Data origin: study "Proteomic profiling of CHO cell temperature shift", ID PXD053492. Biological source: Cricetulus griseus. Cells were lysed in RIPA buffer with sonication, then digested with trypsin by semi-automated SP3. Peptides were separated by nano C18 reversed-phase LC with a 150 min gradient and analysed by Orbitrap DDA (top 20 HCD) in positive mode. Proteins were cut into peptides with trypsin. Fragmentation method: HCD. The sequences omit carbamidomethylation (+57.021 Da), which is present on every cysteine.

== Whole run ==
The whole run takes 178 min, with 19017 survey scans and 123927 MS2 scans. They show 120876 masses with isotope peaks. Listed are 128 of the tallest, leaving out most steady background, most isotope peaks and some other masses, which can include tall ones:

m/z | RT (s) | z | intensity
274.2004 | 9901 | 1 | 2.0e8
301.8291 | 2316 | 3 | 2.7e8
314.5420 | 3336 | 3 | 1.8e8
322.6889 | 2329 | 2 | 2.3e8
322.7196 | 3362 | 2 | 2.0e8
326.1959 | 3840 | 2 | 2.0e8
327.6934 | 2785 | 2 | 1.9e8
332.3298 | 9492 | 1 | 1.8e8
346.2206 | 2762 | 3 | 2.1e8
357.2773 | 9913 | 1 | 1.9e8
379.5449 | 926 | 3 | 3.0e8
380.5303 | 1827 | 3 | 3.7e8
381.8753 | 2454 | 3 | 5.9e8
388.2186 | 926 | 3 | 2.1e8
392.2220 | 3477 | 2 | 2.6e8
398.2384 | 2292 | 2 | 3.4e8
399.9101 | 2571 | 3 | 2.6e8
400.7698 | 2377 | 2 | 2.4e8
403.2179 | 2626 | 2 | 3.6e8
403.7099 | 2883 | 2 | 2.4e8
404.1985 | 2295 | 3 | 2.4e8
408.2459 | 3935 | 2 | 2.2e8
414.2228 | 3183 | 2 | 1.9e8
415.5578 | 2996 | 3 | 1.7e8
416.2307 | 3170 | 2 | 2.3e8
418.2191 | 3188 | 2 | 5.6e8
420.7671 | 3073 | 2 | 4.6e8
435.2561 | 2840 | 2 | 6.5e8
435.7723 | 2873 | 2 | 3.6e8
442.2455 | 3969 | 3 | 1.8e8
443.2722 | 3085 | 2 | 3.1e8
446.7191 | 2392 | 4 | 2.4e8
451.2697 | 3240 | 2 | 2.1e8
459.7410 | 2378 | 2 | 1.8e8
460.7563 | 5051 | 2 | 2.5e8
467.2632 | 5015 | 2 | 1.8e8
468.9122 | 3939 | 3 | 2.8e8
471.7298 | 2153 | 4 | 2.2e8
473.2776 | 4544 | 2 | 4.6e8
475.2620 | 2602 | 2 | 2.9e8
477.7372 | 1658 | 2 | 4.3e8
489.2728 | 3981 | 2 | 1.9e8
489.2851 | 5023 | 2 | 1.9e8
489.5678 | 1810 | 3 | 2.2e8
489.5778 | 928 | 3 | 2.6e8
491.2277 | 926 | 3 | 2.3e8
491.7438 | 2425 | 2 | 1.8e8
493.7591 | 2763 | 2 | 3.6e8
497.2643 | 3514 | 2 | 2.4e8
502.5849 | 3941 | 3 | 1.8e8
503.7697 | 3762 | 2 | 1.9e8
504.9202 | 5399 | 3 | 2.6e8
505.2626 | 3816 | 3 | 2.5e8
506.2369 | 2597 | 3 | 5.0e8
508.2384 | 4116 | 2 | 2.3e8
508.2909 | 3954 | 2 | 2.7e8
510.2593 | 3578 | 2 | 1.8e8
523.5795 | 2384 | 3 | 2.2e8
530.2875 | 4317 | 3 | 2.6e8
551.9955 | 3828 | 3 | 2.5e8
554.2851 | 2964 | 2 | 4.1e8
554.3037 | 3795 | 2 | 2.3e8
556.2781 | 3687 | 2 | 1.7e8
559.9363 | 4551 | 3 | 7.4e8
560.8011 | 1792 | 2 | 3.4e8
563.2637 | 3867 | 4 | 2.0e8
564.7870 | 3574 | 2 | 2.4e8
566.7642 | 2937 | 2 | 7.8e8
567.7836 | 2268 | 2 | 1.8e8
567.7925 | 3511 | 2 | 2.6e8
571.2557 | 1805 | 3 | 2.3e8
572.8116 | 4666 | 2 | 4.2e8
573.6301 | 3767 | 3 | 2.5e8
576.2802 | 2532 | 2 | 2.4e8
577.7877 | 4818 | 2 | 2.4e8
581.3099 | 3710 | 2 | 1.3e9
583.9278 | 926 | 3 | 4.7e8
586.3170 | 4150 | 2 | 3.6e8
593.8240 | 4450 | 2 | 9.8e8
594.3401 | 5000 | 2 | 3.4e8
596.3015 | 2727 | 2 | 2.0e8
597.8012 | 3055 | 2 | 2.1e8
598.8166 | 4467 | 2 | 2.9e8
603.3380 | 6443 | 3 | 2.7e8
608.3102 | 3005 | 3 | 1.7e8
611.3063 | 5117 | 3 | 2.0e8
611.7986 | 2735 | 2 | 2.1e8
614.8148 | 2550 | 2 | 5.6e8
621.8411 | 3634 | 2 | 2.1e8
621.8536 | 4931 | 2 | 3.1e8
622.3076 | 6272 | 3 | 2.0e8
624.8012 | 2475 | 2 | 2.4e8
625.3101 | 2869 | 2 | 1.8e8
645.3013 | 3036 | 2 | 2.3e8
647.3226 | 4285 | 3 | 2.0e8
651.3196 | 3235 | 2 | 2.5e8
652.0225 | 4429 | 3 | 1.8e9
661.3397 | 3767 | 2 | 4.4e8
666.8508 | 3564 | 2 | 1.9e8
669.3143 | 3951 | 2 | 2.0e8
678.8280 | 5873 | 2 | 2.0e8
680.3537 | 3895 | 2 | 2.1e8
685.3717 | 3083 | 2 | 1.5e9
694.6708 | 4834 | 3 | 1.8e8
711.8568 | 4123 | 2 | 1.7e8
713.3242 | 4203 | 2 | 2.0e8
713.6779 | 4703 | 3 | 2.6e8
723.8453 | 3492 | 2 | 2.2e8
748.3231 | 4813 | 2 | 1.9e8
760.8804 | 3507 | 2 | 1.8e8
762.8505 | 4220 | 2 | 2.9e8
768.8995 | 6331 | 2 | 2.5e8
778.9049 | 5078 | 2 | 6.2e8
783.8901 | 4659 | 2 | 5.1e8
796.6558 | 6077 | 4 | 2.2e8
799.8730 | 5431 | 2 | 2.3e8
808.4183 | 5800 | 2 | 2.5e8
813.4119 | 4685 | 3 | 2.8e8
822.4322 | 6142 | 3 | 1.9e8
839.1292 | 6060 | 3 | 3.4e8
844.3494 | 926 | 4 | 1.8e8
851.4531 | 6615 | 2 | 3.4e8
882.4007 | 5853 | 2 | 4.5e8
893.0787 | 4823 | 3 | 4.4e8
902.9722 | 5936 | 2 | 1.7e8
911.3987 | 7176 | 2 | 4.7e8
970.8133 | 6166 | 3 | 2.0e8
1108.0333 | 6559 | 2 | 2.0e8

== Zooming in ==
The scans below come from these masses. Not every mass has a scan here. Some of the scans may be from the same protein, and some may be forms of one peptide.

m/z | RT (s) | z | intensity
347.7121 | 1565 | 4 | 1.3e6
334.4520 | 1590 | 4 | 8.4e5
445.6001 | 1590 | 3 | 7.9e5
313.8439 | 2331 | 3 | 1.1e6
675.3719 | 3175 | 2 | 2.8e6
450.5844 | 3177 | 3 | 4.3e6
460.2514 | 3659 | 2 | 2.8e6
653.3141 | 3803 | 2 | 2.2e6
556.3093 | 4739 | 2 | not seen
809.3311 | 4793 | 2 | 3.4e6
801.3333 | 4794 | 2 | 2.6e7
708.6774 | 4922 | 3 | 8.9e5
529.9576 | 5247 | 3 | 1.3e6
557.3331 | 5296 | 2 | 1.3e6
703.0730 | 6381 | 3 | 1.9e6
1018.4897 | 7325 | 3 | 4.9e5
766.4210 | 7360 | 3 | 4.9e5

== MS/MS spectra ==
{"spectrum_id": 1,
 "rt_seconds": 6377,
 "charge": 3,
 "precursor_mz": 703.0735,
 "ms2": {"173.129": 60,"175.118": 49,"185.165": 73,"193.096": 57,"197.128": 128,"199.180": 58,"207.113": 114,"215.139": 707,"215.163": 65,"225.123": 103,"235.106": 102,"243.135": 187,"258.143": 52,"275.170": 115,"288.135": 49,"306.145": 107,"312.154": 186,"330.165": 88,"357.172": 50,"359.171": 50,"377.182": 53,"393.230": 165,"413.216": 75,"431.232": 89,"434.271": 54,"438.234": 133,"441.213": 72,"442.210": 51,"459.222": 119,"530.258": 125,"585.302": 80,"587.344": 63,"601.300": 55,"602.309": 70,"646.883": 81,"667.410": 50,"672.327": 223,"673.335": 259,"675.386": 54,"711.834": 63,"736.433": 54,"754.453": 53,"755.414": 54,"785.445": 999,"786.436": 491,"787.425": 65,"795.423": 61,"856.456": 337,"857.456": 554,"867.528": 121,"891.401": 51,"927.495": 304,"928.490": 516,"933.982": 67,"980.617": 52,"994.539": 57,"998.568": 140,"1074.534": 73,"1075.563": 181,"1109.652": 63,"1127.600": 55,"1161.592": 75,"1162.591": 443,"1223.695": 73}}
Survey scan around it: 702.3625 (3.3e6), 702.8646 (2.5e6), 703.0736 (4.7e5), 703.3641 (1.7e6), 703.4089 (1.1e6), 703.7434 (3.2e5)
Fragment annotation:
| m/z | ion |
|---|---|
| 173.129 | a2 |
| 175.118 | y1 |
| 393.230 | y7++ |
| 434.271 | b9++ |
| 587.344 | y5 |
| 667.410 | b7 |
| 736.433 | b8-H2O |
| 754.453 | b8 |
| 785.445 | y7 |
| 867.528 | b9 |
| 980.617 | b10 |
| 998.568 | y9 |
| 1109.652 | b11 |
| 1127.600 | y10 |
| 1223.695 | b12 |
Proposed peptides:
1. SLKPGALSIIENVPTIEGLR 0.90
From: Actin, cytoplasmic 1 (H671_8g19562, A0A061HWQ2)
Probably co-isolated: ELSFAALSFYQK/2 at m/z 702.36, with b2 243.135, y2 275.170, b3 330.165, y3 438.234, y4 585.302, y7 856.456, y8 927.495, y10 1161.592

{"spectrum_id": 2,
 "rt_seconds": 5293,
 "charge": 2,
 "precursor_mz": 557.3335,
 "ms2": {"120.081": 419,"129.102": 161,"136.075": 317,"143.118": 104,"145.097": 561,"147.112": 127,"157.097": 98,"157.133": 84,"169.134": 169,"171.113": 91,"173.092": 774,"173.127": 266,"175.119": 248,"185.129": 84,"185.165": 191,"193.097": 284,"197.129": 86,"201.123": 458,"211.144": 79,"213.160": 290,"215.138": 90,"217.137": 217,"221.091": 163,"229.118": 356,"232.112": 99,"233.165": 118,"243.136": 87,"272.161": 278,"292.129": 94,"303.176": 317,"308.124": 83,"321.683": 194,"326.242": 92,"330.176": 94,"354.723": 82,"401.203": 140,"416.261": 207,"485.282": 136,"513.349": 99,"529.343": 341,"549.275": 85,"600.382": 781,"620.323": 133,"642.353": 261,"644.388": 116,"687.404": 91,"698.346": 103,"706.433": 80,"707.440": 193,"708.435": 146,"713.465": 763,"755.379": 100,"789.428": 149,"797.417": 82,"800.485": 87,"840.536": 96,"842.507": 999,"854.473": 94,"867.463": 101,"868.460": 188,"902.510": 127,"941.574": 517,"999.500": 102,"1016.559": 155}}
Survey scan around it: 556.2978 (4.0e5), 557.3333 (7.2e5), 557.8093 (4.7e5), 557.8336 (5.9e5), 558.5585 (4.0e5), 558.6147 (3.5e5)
Fragment annotation:
| m/z | ion |
|---|---|
| 143.118 | int AV-CO |
| 145.097 | a2 |
| 157.133 | int LA-CO |
| 171.113 | int AV |
| 173.092 | b2 |
| 175.119 | y1 |
| 185.129 | int LA |
| 201.123 | int VE-CO |
| 215.138 | int EL-CO |
| 229.118 | int VE |
| 243.136 | int EL |
| 272.161 | b3 |
| 303.176 | y3 |
| 401.203 | b4 |
| 416.261 | y4 |
| 529.343 | y5 |
| 600.382 | y6 |
| 713.465 | y7 |
| 842.507 | y8 |
| 941.574 | y9 |
Proposed peptides:
1. TAVELALLGAR 0.99
From: [F-actin]-monooxygenase MICAL1 (Mical1, A0A9J7JDS3)

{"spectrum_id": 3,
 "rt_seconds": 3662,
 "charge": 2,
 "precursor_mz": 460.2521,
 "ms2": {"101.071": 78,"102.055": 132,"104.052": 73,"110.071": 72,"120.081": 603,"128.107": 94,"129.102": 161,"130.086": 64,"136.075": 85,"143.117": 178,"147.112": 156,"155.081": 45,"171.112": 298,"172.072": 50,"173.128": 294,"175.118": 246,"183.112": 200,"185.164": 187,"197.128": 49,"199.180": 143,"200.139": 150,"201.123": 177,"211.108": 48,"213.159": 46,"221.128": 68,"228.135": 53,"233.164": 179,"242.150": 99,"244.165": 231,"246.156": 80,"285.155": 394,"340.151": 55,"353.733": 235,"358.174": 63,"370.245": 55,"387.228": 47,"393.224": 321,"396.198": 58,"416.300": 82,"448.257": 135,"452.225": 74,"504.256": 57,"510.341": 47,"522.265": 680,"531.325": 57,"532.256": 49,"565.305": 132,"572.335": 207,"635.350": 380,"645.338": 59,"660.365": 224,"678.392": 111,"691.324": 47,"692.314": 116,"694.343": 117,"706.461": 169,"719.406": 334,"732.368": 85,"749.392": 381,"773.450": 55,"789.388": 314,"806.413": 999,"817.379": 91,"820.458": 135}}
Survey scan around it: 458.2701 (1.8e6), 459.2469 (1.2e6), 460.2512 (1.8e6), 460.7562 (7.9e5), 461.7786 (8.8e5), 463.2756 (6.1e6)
Fragment annotation:
| m/z | ion |
|---|---|
| 102.055 | imm. E |
| 120.081 | imm. F |
| 143.117 | a2 |
| 171.112 | b2 |
| 172.072 | int GN |
| 175.118 | y1 |
| 200.139 | int NL-CO |
| 228.135 | int NL |
| 246.156 | y2 |
| 285.155 | b3 |
| 393.224 | y3 |
| 504.256 | y4-H2O |
| 522.265 | y4 |
| 635.350 | y5 |
| 732.368 | y6-NH3 |
| 749.392 | y6 |
| 789.388 | y7-NH3 |
| 806.413 | y7 |
Proposed peptides:
1. LGNLEFAR 0.99
From: [F-actin]-monooxygenase MICAL1 (Mical1, A0A9J7JDS3)

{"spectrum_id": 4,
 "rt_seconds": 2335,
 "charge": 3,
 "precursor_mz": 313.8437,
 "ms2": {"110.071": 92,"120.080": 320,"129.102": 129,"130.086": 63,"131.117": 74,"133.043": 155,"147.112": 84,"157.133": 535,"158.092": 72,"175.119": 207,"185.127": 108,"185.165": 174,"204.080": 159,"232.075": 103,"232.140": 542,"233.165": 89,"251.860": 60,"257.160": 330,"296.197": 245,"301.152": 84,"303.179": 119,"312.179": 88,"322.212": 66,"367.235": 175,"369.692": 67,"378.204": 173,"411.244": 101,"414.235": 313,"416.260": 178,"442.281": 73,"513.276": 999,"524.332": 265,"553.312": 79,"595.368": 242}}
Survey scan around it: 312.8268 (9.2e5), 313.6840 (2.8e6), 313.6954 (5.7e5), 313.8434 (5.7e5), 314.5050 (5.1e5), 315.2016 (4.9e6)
Fragment annotation:
| m/z | ion |
|---|---|
| 110.071 | imm. H |
| 133.043 | imm. C(cam) |
| 157.133 | a2 |
| 158.092 | y1-NH3 |
| 175.119 | y1 |
| 185.127 | b2 |
| 312.179 | y2 |
| 369.692 | y6-NH3++ |
| 378.204 | y6++ |
| 411.244 | y3 |
| 524.332 | y4 |
| 595.368 | y5 |
Proposed peptides:
1. ALCALVHR 0.99
From: [F-actin]-monooxygenase MICAL1 (Mical1, A0A9J7JDS3)

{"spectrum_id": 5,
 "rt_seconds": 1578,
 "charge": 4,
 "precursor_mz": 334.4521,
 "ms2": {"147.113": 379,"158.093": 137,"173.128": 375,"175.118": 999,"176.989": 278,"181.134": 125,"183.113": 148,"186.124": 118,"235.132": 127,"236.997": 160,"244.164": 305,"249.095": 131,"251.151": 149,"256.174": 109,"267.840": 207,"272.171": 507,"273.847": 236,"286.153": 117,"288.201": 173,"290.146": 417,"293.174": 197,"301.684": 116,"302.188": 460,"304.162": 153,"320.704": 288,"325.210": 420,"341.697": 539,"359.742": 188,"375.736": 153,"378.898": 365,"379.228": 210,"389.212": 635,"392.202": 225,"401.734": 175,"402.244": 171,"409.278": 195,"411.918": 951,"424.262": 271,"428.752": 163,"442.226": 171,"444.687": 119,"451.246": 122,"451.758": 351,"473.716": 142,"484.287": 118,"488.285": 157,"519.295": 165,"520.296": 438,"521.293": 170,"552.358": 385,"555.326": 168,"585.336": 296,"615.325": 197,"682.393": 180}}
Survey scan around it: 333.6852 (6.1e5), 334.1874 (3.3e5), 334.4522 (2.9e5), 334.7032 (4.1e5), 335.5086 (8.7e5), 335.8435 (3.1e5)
Fragment annotation:
| m/z | ion |
|---|---|
| 158.093 | y1-NH3 |
| 173.128 | a2 |
| 175.118 | y1 |
| 183.113 | b2-H2O |
| 290.146 | y2 |
| 293.174 | y5++ |
| 341.697 | y6++ |
| 375.736 | b7++ |
| 378.898 | y10+++ |
| 389.212 | y3 |
| 411.918 | y11+++ |
| 424.262 | b8++ |
| 488.285 | y4 |
| 585.336 | y5 |
| 682.393 | y6 |
Proposed peptides:
1. TVRPAKPPVVDR 0.99
From: Actin, cytoplasmic 1 (H671_8g19562, A0A061HWQ2)

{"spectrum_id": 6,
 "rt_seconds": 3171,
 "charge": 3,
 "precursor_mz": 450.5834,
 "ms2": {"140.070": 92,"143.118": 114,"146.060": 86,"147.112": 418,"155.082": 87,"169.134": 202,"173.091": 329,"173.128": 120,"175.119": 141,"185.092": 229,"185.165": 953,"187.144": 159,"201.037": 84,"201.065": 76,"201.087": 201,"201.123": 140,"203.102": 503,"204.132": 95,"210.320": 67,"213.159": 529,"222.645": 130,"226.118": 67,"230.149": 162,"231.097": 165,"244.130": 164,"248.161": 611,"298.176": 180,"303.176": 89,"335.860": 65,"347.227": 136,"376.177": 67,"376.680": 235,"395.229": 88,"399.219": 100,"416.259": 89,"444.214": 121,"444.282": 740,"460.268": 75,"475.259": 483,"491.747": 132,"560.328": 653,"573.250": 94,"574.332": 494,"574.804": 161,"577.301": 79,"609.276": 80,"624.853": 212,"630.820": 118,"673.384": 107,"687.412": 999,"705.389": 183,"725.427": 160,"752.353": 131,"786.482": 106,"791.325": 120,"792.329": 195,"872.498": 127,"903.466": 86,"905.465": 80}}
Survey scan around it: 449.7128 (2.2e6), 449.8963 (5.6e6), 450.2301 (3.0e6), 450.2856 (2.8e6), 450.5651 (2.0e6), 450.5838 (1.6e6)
Fragment annotation:
| m/z | ion |
|---|---|
| 147.112 | y1 |
| 203.102 | a2 |
| 230.149 | y2-H2O |
| 231.097 | b2 |
| 248.161 | y2 |
| 298.176 | y5++ |
| 395.229 | y3 |
| 460.268 | y8++ |
| 560.328 | y10++ |
| 624.853 | y11++ |
Proposed peptides:
1. TETVRPASIFTK 0.99
From: Carnitine O-palmitoyltransferase 2, mitochondrial (Cpt2, G3GTN3)

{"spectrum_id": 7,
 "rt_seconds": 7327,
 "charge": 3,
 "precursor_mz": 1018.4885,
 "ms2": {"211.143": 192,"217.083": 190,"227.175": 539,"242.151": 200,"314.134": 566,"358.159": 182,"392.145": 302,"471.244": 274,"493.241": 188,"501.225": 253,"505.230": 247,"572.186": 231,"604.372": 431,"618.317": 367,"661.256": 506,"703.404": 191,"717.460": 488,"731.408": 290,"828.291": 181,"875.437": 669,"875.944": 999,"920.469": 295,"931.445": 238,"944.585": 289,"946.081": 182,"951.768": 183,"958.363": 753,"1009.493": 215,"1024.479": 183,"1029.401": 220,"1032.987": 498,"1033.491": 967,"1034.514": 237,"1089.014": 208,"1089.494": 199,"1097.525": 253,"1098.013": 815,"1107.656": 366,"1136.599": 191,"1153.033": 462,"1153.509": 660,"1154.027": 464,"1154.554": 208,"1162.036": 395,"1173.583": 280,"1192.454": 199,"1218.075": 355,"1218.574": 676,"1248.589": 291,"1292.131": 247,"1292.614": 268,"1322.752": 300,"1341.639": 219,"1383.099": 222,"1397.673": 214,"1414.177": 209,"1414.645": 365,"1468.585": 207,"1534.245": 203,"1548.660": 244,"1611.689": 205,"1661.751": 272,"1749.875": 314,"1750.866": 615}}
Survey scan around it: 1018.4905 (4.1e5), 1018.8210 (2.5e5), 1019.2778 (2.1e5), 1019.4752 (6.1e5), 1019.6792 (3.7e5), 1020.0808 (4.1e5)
Fragment annotation:
| m/z | ion |
|---|---|
| 227.175 | b2 |
| 358.159 | int LED |
| 392.145 | int EDF |
| 471.244 | b4 |
| 505.230 | int LEDF |
| 572.186 | int PDEDD |
| 604.372 | y5 |
| 618.317 | b5 |
| 703.404 | a6 |
| 717.460 | y6 |
| 731.408 | b6 |
| 875.437 | y15++ |
| 875.944 | y15++ M+1 |
| 931.445 | y16-NH3++ |
| 944.585 | y8 |
| 1024.479 | y18-NH3++ |
| 1032.987 | y18++ |
| 1033.491 | y18++ M+1 |
| 1089.014 | y19-NH3++ |
| 1097.525 | y19++ |
| 1107.656 | y9 |
| 1153.033 | y20-H2O++ |
| 1153.509 | y20-NH3++ |
| 1162.036 | y20++ |
| 1218.574 | y21++ |
| 1292.131 | y22++ |
| 1749.875 | y15 |
| 1750.866 | y15 M+1 |
Proposed peptides:
1. LLEDFLQ(deam)EGEEPDEDDAYQVLSTLKR 0.50
2. LLEDFLQEGEEPDEDDAYQVLSTLKR selected as M+1 0.30
A deamidated peptide is hard to tell from a heavier isotope of the unmodified one.
From: Cohesin subunit SA (Stag2, A0A8C2LM79)

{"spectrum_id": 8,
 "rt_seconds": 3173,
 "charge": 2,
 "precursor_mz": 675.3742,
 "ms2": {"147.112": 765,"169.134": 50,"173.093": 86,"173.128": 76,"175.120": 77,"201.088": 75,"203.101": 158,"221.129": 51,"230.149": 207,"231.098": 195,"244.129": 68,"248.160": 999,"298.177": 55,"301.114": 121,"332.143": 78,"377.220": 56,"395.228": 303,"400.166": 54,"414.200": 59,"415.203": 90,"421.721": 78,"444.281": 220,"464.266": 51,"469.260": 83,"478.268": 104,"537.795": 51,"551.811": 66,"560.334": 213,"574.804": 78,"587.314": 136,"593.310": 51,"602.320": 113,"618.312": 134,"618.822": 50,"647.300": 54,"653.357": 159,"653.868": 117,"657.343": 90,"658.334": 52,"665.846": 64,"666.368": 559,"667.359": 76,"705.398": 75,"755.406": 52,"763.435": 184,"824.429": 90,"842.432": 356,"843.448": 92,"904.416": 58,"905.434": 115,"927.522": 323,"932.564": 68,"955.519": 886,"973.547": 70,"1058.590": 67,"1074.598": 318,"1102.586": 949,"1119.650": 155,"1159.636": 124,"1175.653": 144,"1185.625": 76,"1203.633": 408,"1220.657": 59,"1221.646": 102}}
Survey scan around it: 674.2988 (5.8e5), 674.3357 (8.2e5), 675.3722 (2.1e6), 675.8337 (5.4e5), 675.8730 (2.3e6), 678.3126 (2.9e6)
Same neutral mass as scan 6, in a different charge state and at about the same time. Shared peaks include scan 6's b2, y1, y2, y3 and y10++.
Fragment annotation:
| m/z | ion |
|---|---|
| 147.112 | y1 |
| 203.101 | a2 |
| 230.149 | y2-H2O |
| 231.098 | b2 |
| 248.160 | y2 |
| 332.143 | b3 |
| 377.220 | y3-H2O |
| 395.228 | y3 |
| 421.721 | b8++ |
| 469.260 | b9-H2O++ |
| 478.268 | b9++ |
| 551.811 | y10-NH3++ |
| 560.334 | y10++ |
| 587.314 | b5 |
| 593.310 | b11-H2O++ |
| 602.320 | b11++ |
| 666.368 | prec-H2O++ |
| 755.406 | b7 |
| 763.435 | y7 |
| 824.429 | b8-H2O |
| 842.432 | b8 |
| 927.522 | a9 |
| 955.519 | b9 |
| 1074.598 | a10 |
| 1102.586 | b10 |
| 1119.650 | y10 |
| 1185.625 | b11-H2O |
| 1203.633 | b11 |
Proposed peptides:
1. TETVRPASIFTK 0.99
From: Carnitine O-palmitoyltransferase 2, mitochondrial (Cpt2, G3GTN3)

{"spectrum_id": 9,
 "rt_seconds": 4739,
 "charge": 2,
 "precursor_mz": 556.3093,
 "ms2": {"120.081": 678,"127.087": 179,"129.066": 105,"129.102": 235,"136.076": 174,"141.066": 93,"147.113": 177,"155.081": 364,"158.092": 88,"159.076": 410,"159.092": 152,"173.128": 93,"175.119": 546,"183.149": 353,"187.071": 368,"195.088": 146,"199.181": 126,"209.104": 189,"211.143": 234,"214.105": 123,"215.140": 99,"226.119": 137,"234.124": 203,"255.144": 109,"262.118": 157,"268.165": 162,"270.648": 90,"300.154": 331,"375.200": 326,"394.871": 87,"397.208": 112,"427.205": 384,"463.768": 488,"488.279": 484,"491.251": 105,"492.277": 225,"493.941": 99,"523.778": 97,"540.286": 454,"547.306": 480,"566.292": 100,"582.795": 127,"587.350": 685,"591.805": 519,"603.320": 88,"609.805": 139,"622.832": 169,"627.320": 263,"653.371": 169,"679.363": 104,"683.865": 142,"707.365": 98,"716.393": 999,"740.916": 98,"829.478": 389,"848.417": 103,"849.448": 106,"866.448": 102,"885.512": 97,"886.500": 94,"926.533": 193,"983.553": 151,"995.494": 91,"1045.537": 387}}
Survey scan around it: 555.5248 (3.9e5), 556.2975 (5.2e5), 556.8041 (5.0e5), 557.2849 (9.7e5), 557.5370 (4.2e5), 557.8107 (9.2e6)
Fragment annotation:
| m/z | ion |
|---|---|
| 129.066 | b2 |
| 158.092 | a3 |
| 175.119 | y1 |
| 226.119 | int AGP |
| 268.165 | int GPL |
| 375.200 | y3 |
| 397.208 | int GPLE |
| 463.768 | y8++ |
| 488.279 | y4 |
| 492.277 | y9++ |
| 547.306 | prec-H2O++ |
| 587.350 | y5 |
| 716.393 | y6 |
| 829.478 | y7 |
| 926.533 | y8 |
| 983.553 | y9 |
Proposed peptides:
1. GAGPLEVLAER 0.99
From: [F-actin]-monooxygenase MICAL1 (Mical1, A0A9J7JDS3)
Probably co-isolated: DALLAHGTSFLLHDR/3 at m/z 555.96, with b2 187.071, b3 300.154, y3 427.205, y4 540.286, y5 653.371, y9 1045.537

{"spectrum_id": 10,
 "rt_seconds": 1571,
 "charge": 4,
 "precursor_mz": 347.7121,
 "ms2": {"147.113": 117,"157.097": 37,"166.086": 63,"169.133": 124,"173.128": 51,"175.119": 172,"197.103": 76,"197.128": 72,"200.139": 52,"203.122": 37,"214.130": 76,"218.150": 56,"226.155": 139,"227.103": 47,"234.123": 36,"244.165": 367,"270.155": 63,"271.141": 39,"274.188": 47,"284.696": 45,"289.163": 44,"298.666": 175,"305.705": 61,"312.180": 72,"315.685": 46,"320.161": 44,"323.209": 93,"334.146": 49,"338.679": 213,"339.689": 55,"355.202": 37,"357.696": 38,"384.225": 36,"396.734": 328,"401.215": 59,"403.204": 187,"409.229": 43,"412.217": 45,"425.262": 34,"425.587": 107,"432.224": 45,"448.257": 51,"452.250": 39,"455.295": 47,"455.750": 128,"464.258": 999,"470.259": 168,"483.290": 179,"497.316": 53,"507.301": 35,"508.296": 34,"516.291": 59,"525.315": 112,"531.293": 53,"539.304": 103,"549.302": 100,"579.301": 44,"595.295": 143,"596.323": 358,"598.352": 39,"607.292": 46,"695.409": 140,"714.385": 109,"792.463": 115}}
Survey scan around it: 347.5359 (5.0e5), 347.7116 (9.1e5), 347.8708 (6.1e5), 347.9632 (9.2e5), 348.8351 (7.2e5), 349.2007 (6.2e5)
Fragment annotation:
| m/z | ion |
|---|---|
| 147.113 | y1 |
| 173.128 | a2 |
| 226.155 | y2-H2O |
| 244.165 | y2 |
| 323.209 | int PPK |
| 384.225 | int SAKP |
| 396.734 | y7++ |
| 425.587 | y12+++ |
| 452.250 | y4-H2O |
| 470.259 | y4 |
| 549.302 | int PPKPE |
| 598.352 | y5 |
| 695.409 | y6 |
| 792.463 | y7 |
Proposed peptides:
1. LSAKPVPPKPEPK 0.90

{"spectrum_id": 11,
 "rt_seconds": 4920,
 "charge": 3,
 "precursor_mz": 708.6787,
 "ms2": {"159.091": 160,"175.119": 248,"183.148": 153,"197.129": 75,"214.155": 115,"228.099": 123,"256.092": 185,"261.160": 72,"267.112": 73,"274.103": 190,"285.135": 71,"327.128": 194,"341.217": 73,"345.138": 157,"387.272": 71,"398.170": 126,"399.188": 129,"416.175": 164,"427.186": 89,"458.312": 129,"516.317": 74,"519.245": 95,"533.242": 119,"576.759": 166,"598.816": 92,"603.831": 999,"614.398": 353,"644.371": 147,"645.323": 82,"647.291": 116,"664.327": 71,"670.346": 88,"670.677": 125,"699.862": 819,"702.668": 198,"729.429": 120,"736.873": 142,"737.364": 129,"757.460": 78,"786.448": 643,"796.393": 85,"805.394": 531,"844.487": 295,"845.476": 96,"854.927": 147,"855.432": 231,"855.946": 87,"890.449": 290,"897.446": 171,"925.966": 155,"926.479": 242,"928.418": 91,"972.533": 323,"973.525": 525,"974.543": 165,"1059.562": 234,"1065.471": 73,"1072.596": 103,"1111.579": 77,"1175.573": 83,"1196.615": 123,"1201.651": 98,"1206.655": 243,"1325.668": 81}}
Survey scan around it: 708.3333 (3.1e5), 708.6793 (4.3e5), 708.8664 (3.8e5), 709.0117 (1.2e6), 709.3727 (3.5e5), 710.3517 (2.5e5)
Fragment annotation:
| m/z | ion |
|---|---|
| 159.091 | imm. W |
| 175.119 | y1 |
| 256.092 | b3-H2O |
| 274.103 | b3 |
| 285.135 | int HF |
| 327.128 | b4-H2O |
| 345.138 | b4 |
| 387.272 | y3 |
| 398.170 | b5-H2O |
| 416.175 | b5 |
| 458.312 | y4 |
| 533.242 | b10++ |
| 576.759 | b11++ |
| 598.816 | y11++ |
| 614.398 | y6 |
| 702.668 | prec-H2O+++ |
| 729.429 | y7 |
| 736.873 | y13++ |
| 786.448 | y8 |
| 796.393 | y14-H2O++ |
| 805.394 | y14++ |
| 854.927 | y15++ |
| 855.432 | y15++ M+1 |
| 890.449 | y16++ |
| 925.966 | y17++ |
| 928.418 | b9 |
| 972.533 | y9 |
| 1059.562 | y10 |
| 1065.471 | b10 |
| 1196.615 | y11 |
| 1325.668 | y12 |
Proposed peptides:
1. DGTAAVHFEHSWGDGVAVLR 0.99
From: Carnitine O-palmitoyltransferase 2, mitochondrial (Cpt2, G3GTN3)

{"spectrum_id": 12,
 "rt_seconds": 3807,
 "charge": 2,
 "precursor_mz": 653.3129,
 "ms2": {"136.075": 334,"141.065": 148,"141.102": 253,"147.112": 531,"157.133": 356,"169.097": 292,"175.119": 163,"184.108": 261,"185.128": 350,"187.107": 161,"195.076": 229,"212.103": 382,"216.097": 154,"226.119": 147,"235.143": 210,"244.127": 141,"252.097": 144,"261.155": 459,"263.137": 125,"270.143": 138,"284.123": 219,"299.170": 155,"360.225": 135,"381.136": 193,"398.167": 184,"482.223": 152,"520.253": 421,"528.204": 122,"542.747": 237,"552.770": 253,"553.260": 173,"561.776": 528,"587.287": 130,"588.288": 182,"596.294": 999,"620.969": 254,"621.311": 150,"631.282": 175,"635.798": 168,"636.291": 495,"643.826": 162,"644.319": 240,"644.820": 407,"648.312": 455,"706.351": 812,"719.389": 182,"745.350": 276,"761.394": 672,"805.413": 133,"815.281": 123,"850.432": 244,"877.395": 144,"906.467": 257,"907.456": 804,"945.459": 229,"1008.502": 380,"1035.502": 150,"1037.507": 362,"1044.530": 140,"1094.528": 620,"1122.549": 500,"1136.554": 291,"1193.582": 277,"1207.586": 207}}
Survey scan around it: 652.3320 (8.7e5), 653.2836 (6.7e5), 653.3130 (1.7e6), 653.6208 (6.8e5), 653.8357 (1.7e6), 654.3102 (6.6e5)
Fragment annotation:
| m/z | ion |
|---|---|
| 147.112 | y1 |
| 184.108 | a2 |
| 195.076 | b2-NH3 |
| 212.103 | b2 |
| 244.127 | y2-NH3 |
| 252.097 | b3-NH3 |
| 261.155 | y2 |
| 284.123 | int PGE |
| 360.225 | y3 |
| 381.136 | b4-NH3 |
| 398.167 | b4 |
| 520.253 | y4 |
| 528.204 | b5-NH3 |
| 587.287 | y10-H2O++ |
| 596.294 | y10++ |
| 631.282 | y5-NH3 |
| 648.312 | y5 |
| 761.394 | y6 |
| 1037.507 | y8 |
| 1094.528 | y9 |
Proposed peptides:
1. NPGEFLQCVNK 0.99
From: Carnitine O-palmitoyltransferase 2, mitochondrial (Cpt2, G3GTN3)

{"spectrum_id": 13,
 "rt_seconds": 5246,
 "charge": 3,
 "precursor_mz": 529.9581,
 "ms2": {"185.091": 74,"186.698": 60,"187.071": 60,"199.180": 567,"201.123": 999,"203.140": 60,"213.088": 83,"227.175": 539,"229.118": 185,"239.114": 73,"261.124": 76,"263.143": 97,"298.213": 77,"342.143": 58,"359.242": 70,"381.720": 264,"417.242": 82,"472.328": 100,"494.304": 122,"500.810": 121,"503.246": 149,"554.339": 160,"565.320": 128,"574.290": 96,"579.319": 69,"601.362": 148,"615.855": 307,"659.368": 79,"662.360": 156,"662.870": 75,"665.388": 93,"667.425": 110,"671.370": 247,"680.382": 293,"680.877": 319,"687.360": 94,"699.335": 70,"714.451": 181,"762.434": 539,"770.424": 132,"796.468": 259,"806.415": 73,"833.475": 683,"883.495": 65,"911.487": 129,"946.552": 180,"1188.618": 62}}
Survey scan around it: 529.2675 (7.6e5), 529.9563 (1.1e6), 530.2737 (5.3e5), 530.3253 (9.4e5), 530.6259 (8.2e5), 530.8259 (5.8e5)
Fragment annotation:
| m/z | ion |
|---|---|
| 201.123 | a2 |
| 229.118 | b2 |
| 359.242 | y3 |
| 472.328 | y4 |
| 500.810 | y9++ |
| 601.362 | y5 |
| 615.855 | y11++ |
| 671.370 | y12-H2O++ |
| 680.382 | y12++ |
| 680.877 | y12++ M+1 |
| 714.451 | y6 |
Proposed peptides:
1. DLETEGTKLELALR 0.99
From: [F-actin]-monooxygenase MICAL1 (Mical1, A0A9J7JDS3)
Probably co-isolated: ILAPYLEIK/2 at m/z 530.33, with b2 227.175, b3 298.213, y5 665.388, y6 762.434, y7 833.475

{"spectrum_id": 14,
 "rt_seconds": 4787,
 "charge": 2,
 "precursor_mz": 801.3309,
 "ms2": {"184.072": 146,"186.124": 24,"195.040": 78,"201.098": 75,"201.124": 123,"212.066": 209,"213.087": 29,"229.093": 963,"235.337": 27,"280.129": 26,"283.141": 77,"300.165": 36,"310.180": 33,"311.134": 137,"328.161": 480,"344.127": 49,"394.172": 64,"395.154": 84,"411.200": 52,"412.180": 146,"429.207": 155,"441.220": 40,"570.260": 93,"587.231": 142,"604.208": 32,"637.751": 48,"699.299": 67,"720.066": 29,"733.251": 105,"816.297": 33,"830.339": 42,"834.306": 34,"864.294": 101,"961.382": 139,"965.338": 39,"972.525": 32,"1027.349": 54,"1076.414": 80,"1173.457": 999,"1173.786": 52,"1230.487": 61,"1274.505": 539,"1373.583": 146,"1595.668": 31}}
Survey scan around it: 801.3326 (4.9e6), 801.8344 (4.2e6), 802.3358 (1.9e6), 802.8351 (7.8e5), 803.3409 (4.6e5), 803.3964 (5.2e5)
Fragment annotation:
| m/z | ion |
|---|---|
| 201.098 | a2 |
| 201.124 | int VT |
| 212.066 | b2-NH3 |
| 213.087 | int PD |
| 229.093 | b2 |
| 300.165 | a3 |
| 310.180 | y2 |
| 311.134 | b3-NH3 |
| 328.161 | b3 |
| 344.127 | int PDM |
| 411.200 | b4-H2O |
| 412.180 | b4-NH3 |
| 429.207 | b4 |
| 441.220 | y3 |
| 570.260 | y4 |
| 587.231 | y9++ |
| 604.208 | int PDMME |
| 637.751 | y10++ |
| 699.299 | y5 |
| 733.251 | int PDMMEE |
| 830.339 | y6 |
| 961.382 | y7 |
| 1076.414 | y8 |
| 1173.457 | y9 |
| 1274.505 | y10 |
| 1373.583 | y11 |
Proposed peptides:
1. NNVTPDMMEEMYK 0.99
From: Large ribosomal subunit protein uL18 (Rpl5, A0A3L7HAC5)

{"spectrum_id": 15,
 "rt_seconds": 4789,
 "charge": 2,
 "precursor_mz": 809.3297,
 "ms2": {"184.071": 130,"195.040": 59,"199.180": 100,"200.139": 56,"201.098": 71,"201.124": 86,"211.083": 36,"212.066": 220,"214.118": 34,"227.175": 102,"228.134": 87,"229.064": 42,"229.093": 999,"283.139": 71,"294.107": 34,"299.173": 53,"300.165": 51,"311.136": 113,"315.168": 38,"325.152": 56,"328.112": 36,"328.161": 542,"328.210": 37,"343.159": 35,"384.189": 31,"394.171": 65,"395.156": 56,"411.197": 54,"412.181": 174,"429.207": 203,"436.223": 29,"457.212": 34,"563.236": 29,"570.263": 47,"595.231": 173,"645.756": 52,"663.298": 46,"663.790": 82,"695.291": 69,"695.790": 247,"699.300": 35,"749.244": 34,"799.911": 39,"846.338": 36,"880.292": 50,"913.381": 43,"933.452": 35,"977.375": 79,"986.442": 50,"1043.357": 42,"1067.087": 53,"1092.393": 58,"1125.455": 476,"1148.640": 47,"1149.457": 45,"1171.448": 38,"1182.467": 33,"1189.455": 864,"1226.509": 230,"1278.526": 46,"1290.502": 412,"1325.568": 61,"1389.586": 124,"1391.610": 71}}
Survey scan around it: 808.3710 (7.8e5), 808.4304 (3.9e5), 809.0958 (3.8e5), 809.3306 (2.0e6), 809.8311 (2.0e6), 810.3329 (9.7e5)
Relative to scan 14, this peptide measures about 16.00 Da heavier. The peaks in common include scan 14's b2, b3, b4, y4 and y5. Moved by the same mass, divided by the ion's charge: scan 14's y6 to 846.338, y7 to 977.375, y8 to 1092.393, y9 to 1189.455, y9++ to 595.231.
Fragment annotation:
| m/z | ion |
|---|---|
| 201.098 | a2 |
| 201.124 | int VT |
| 211.083 | b2-H2O |
| 212.066 | b2-NH3 |
| 214.118 | int NV |
| 229.093 | b2 |
| 300.165 | a3 |
| 311.136 | b3-NH3 |
| 315.168 | int NVT |
| 328.161 | b3 |
| 411.197 | b4-H2O |
| 412.181 | b4-NH3 |
| 429.207 | b4 |
| 563.236 | y9-CH4SO++ |
| 570.263 | y4 |
| 595.231 | y9++ |
| 645.756 | y10++ |
| 695.291 | y11++ |
| 699.300 | y5 |
| 749.244 | int PDMM(ox)EE |
| 846.338 | y6 |
| 913.381 | y7-CH4SO |
| 977.375 | y7 |
| 1092.393 | y8 |
| 1125.455 | y9-CH4SO |
| 1171.448 | y9-H2O |
| 1189.455 | y9 |
| 1226.509 | y10-CH4SO |
| 1290.502 | y10 |
| 1325.568 | y11-CH4SO |
Proposed peptides:
1. NNVTPDMM(ox)EEMYK 0.85
2. NNVTPDMMEEM(ox)YK 0.05
3. NNVTPDM(ox)MEEMYK 0.05
Too few site-determining ions to place the modification firmly.
From: Large ribosomal subunit protein uL18 (Rpl5, A0A3L7HAC5)

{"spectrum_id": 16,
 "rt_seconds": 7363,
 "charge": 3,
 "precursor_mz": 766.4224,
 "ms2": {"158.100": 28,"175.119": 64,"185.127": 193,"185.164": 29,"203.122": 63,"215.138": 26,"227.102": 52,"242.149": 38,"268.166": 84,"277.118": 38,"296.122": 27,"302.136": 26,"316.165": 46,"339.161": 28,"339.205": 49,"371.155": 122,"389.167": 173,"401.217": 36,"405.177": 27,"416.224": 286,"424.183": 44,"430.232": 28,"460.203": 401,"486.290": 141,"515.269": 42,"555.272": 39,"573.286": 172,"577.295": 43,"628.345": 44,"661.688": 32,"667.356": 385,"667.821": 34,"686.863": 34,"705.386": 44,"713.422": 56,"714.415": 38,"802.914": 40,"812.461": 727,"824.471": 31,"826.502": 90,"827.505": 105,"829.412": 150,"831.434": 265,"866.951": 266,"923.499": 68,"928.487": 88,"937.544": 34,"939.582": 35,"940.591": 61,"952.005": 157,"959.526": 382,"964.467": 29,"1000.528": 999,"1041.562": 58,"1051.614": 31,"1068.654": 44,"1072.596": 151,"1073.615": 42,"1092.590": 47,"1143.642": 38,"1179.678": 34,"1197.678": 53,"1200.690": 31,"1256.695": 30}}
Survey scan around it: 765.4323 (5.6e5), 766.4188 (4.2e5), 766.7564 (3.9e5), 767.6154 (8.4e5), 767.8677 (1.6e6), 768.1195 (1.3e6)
Fragment annotation: none made
Proposed peptides: none found

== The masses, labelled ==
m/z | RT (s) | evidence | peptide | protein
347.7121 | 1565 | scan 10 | LSAKPVPPKPEPK | -
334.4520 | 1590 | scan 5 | TVRPAKPPVVDR | Actin, cytoplasmic 1 (A0A061HWQ2)
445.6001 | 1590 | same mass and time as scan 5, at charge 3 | TVRPAKPPVVDR | Actin, cytoplasmic 1 (A0A061HWQ2)
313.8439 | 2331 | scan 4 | ALCALVHR | Mical1
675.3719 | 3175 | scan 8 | TETVRPASIFTK | Cpt2
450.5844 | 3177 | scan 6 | TETVRPASIFTK | Cpt2
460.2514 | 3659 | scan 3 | LGNLEFAR | Mical1
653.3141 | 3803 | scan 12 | NPGEFLQCVNK | Cpt2
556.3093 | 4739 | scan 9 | GAGPLEVLAER | Mical1
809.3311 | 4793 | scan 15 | NNVTPDMM(ox)EEMYK (site uncertain) | Rpl5
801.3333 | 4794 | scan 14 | NNVTPDMMEEMYK | Rpl5
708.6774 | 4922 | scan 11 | DGTAAVHFEHSWGDGVAVLR | Cpt2
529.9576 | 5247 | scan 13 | DLETEGTKLELALR | Mical1
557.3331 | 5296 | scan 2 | TAVELALLGAR | Mical1
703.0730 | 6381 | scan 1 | SLKPGALSIIENVPTIEGLR | Actin, cytoplasmic 1 (A0A061HWQ2)
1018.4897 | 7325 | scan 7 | LLEDFLQ(deam)EGEEPDEDDAYQVLSTLKR (uncertain) | Stag2
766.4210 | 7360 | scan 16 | unlabelled | -

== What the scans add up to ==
- Scans 1 and 5: 2 peptides of Actin, cytoplasmic 1 (H671_8g19562, A0A061HWQ2). These scans cover residues 275-306 of its 870 residues.
- Scans 2, 3, 4, 9 and 13: 5 peptides of [F-actin]-monooxygenase MICAL1 (Mical1, A0A9J7JDS3). These scans cover residues 99-109, 346-353, 426-436, 541-548 and 931-944 of its 1054 residues.
- Scans 6, 8, 11 and 12: 3 peptides of Carnitine O-palmitoyltransferase 2, mitochondrial (Cpt2, G3GTN3). These scans cover residues 364-383, 500-511 and 633-643 of its 659 residues.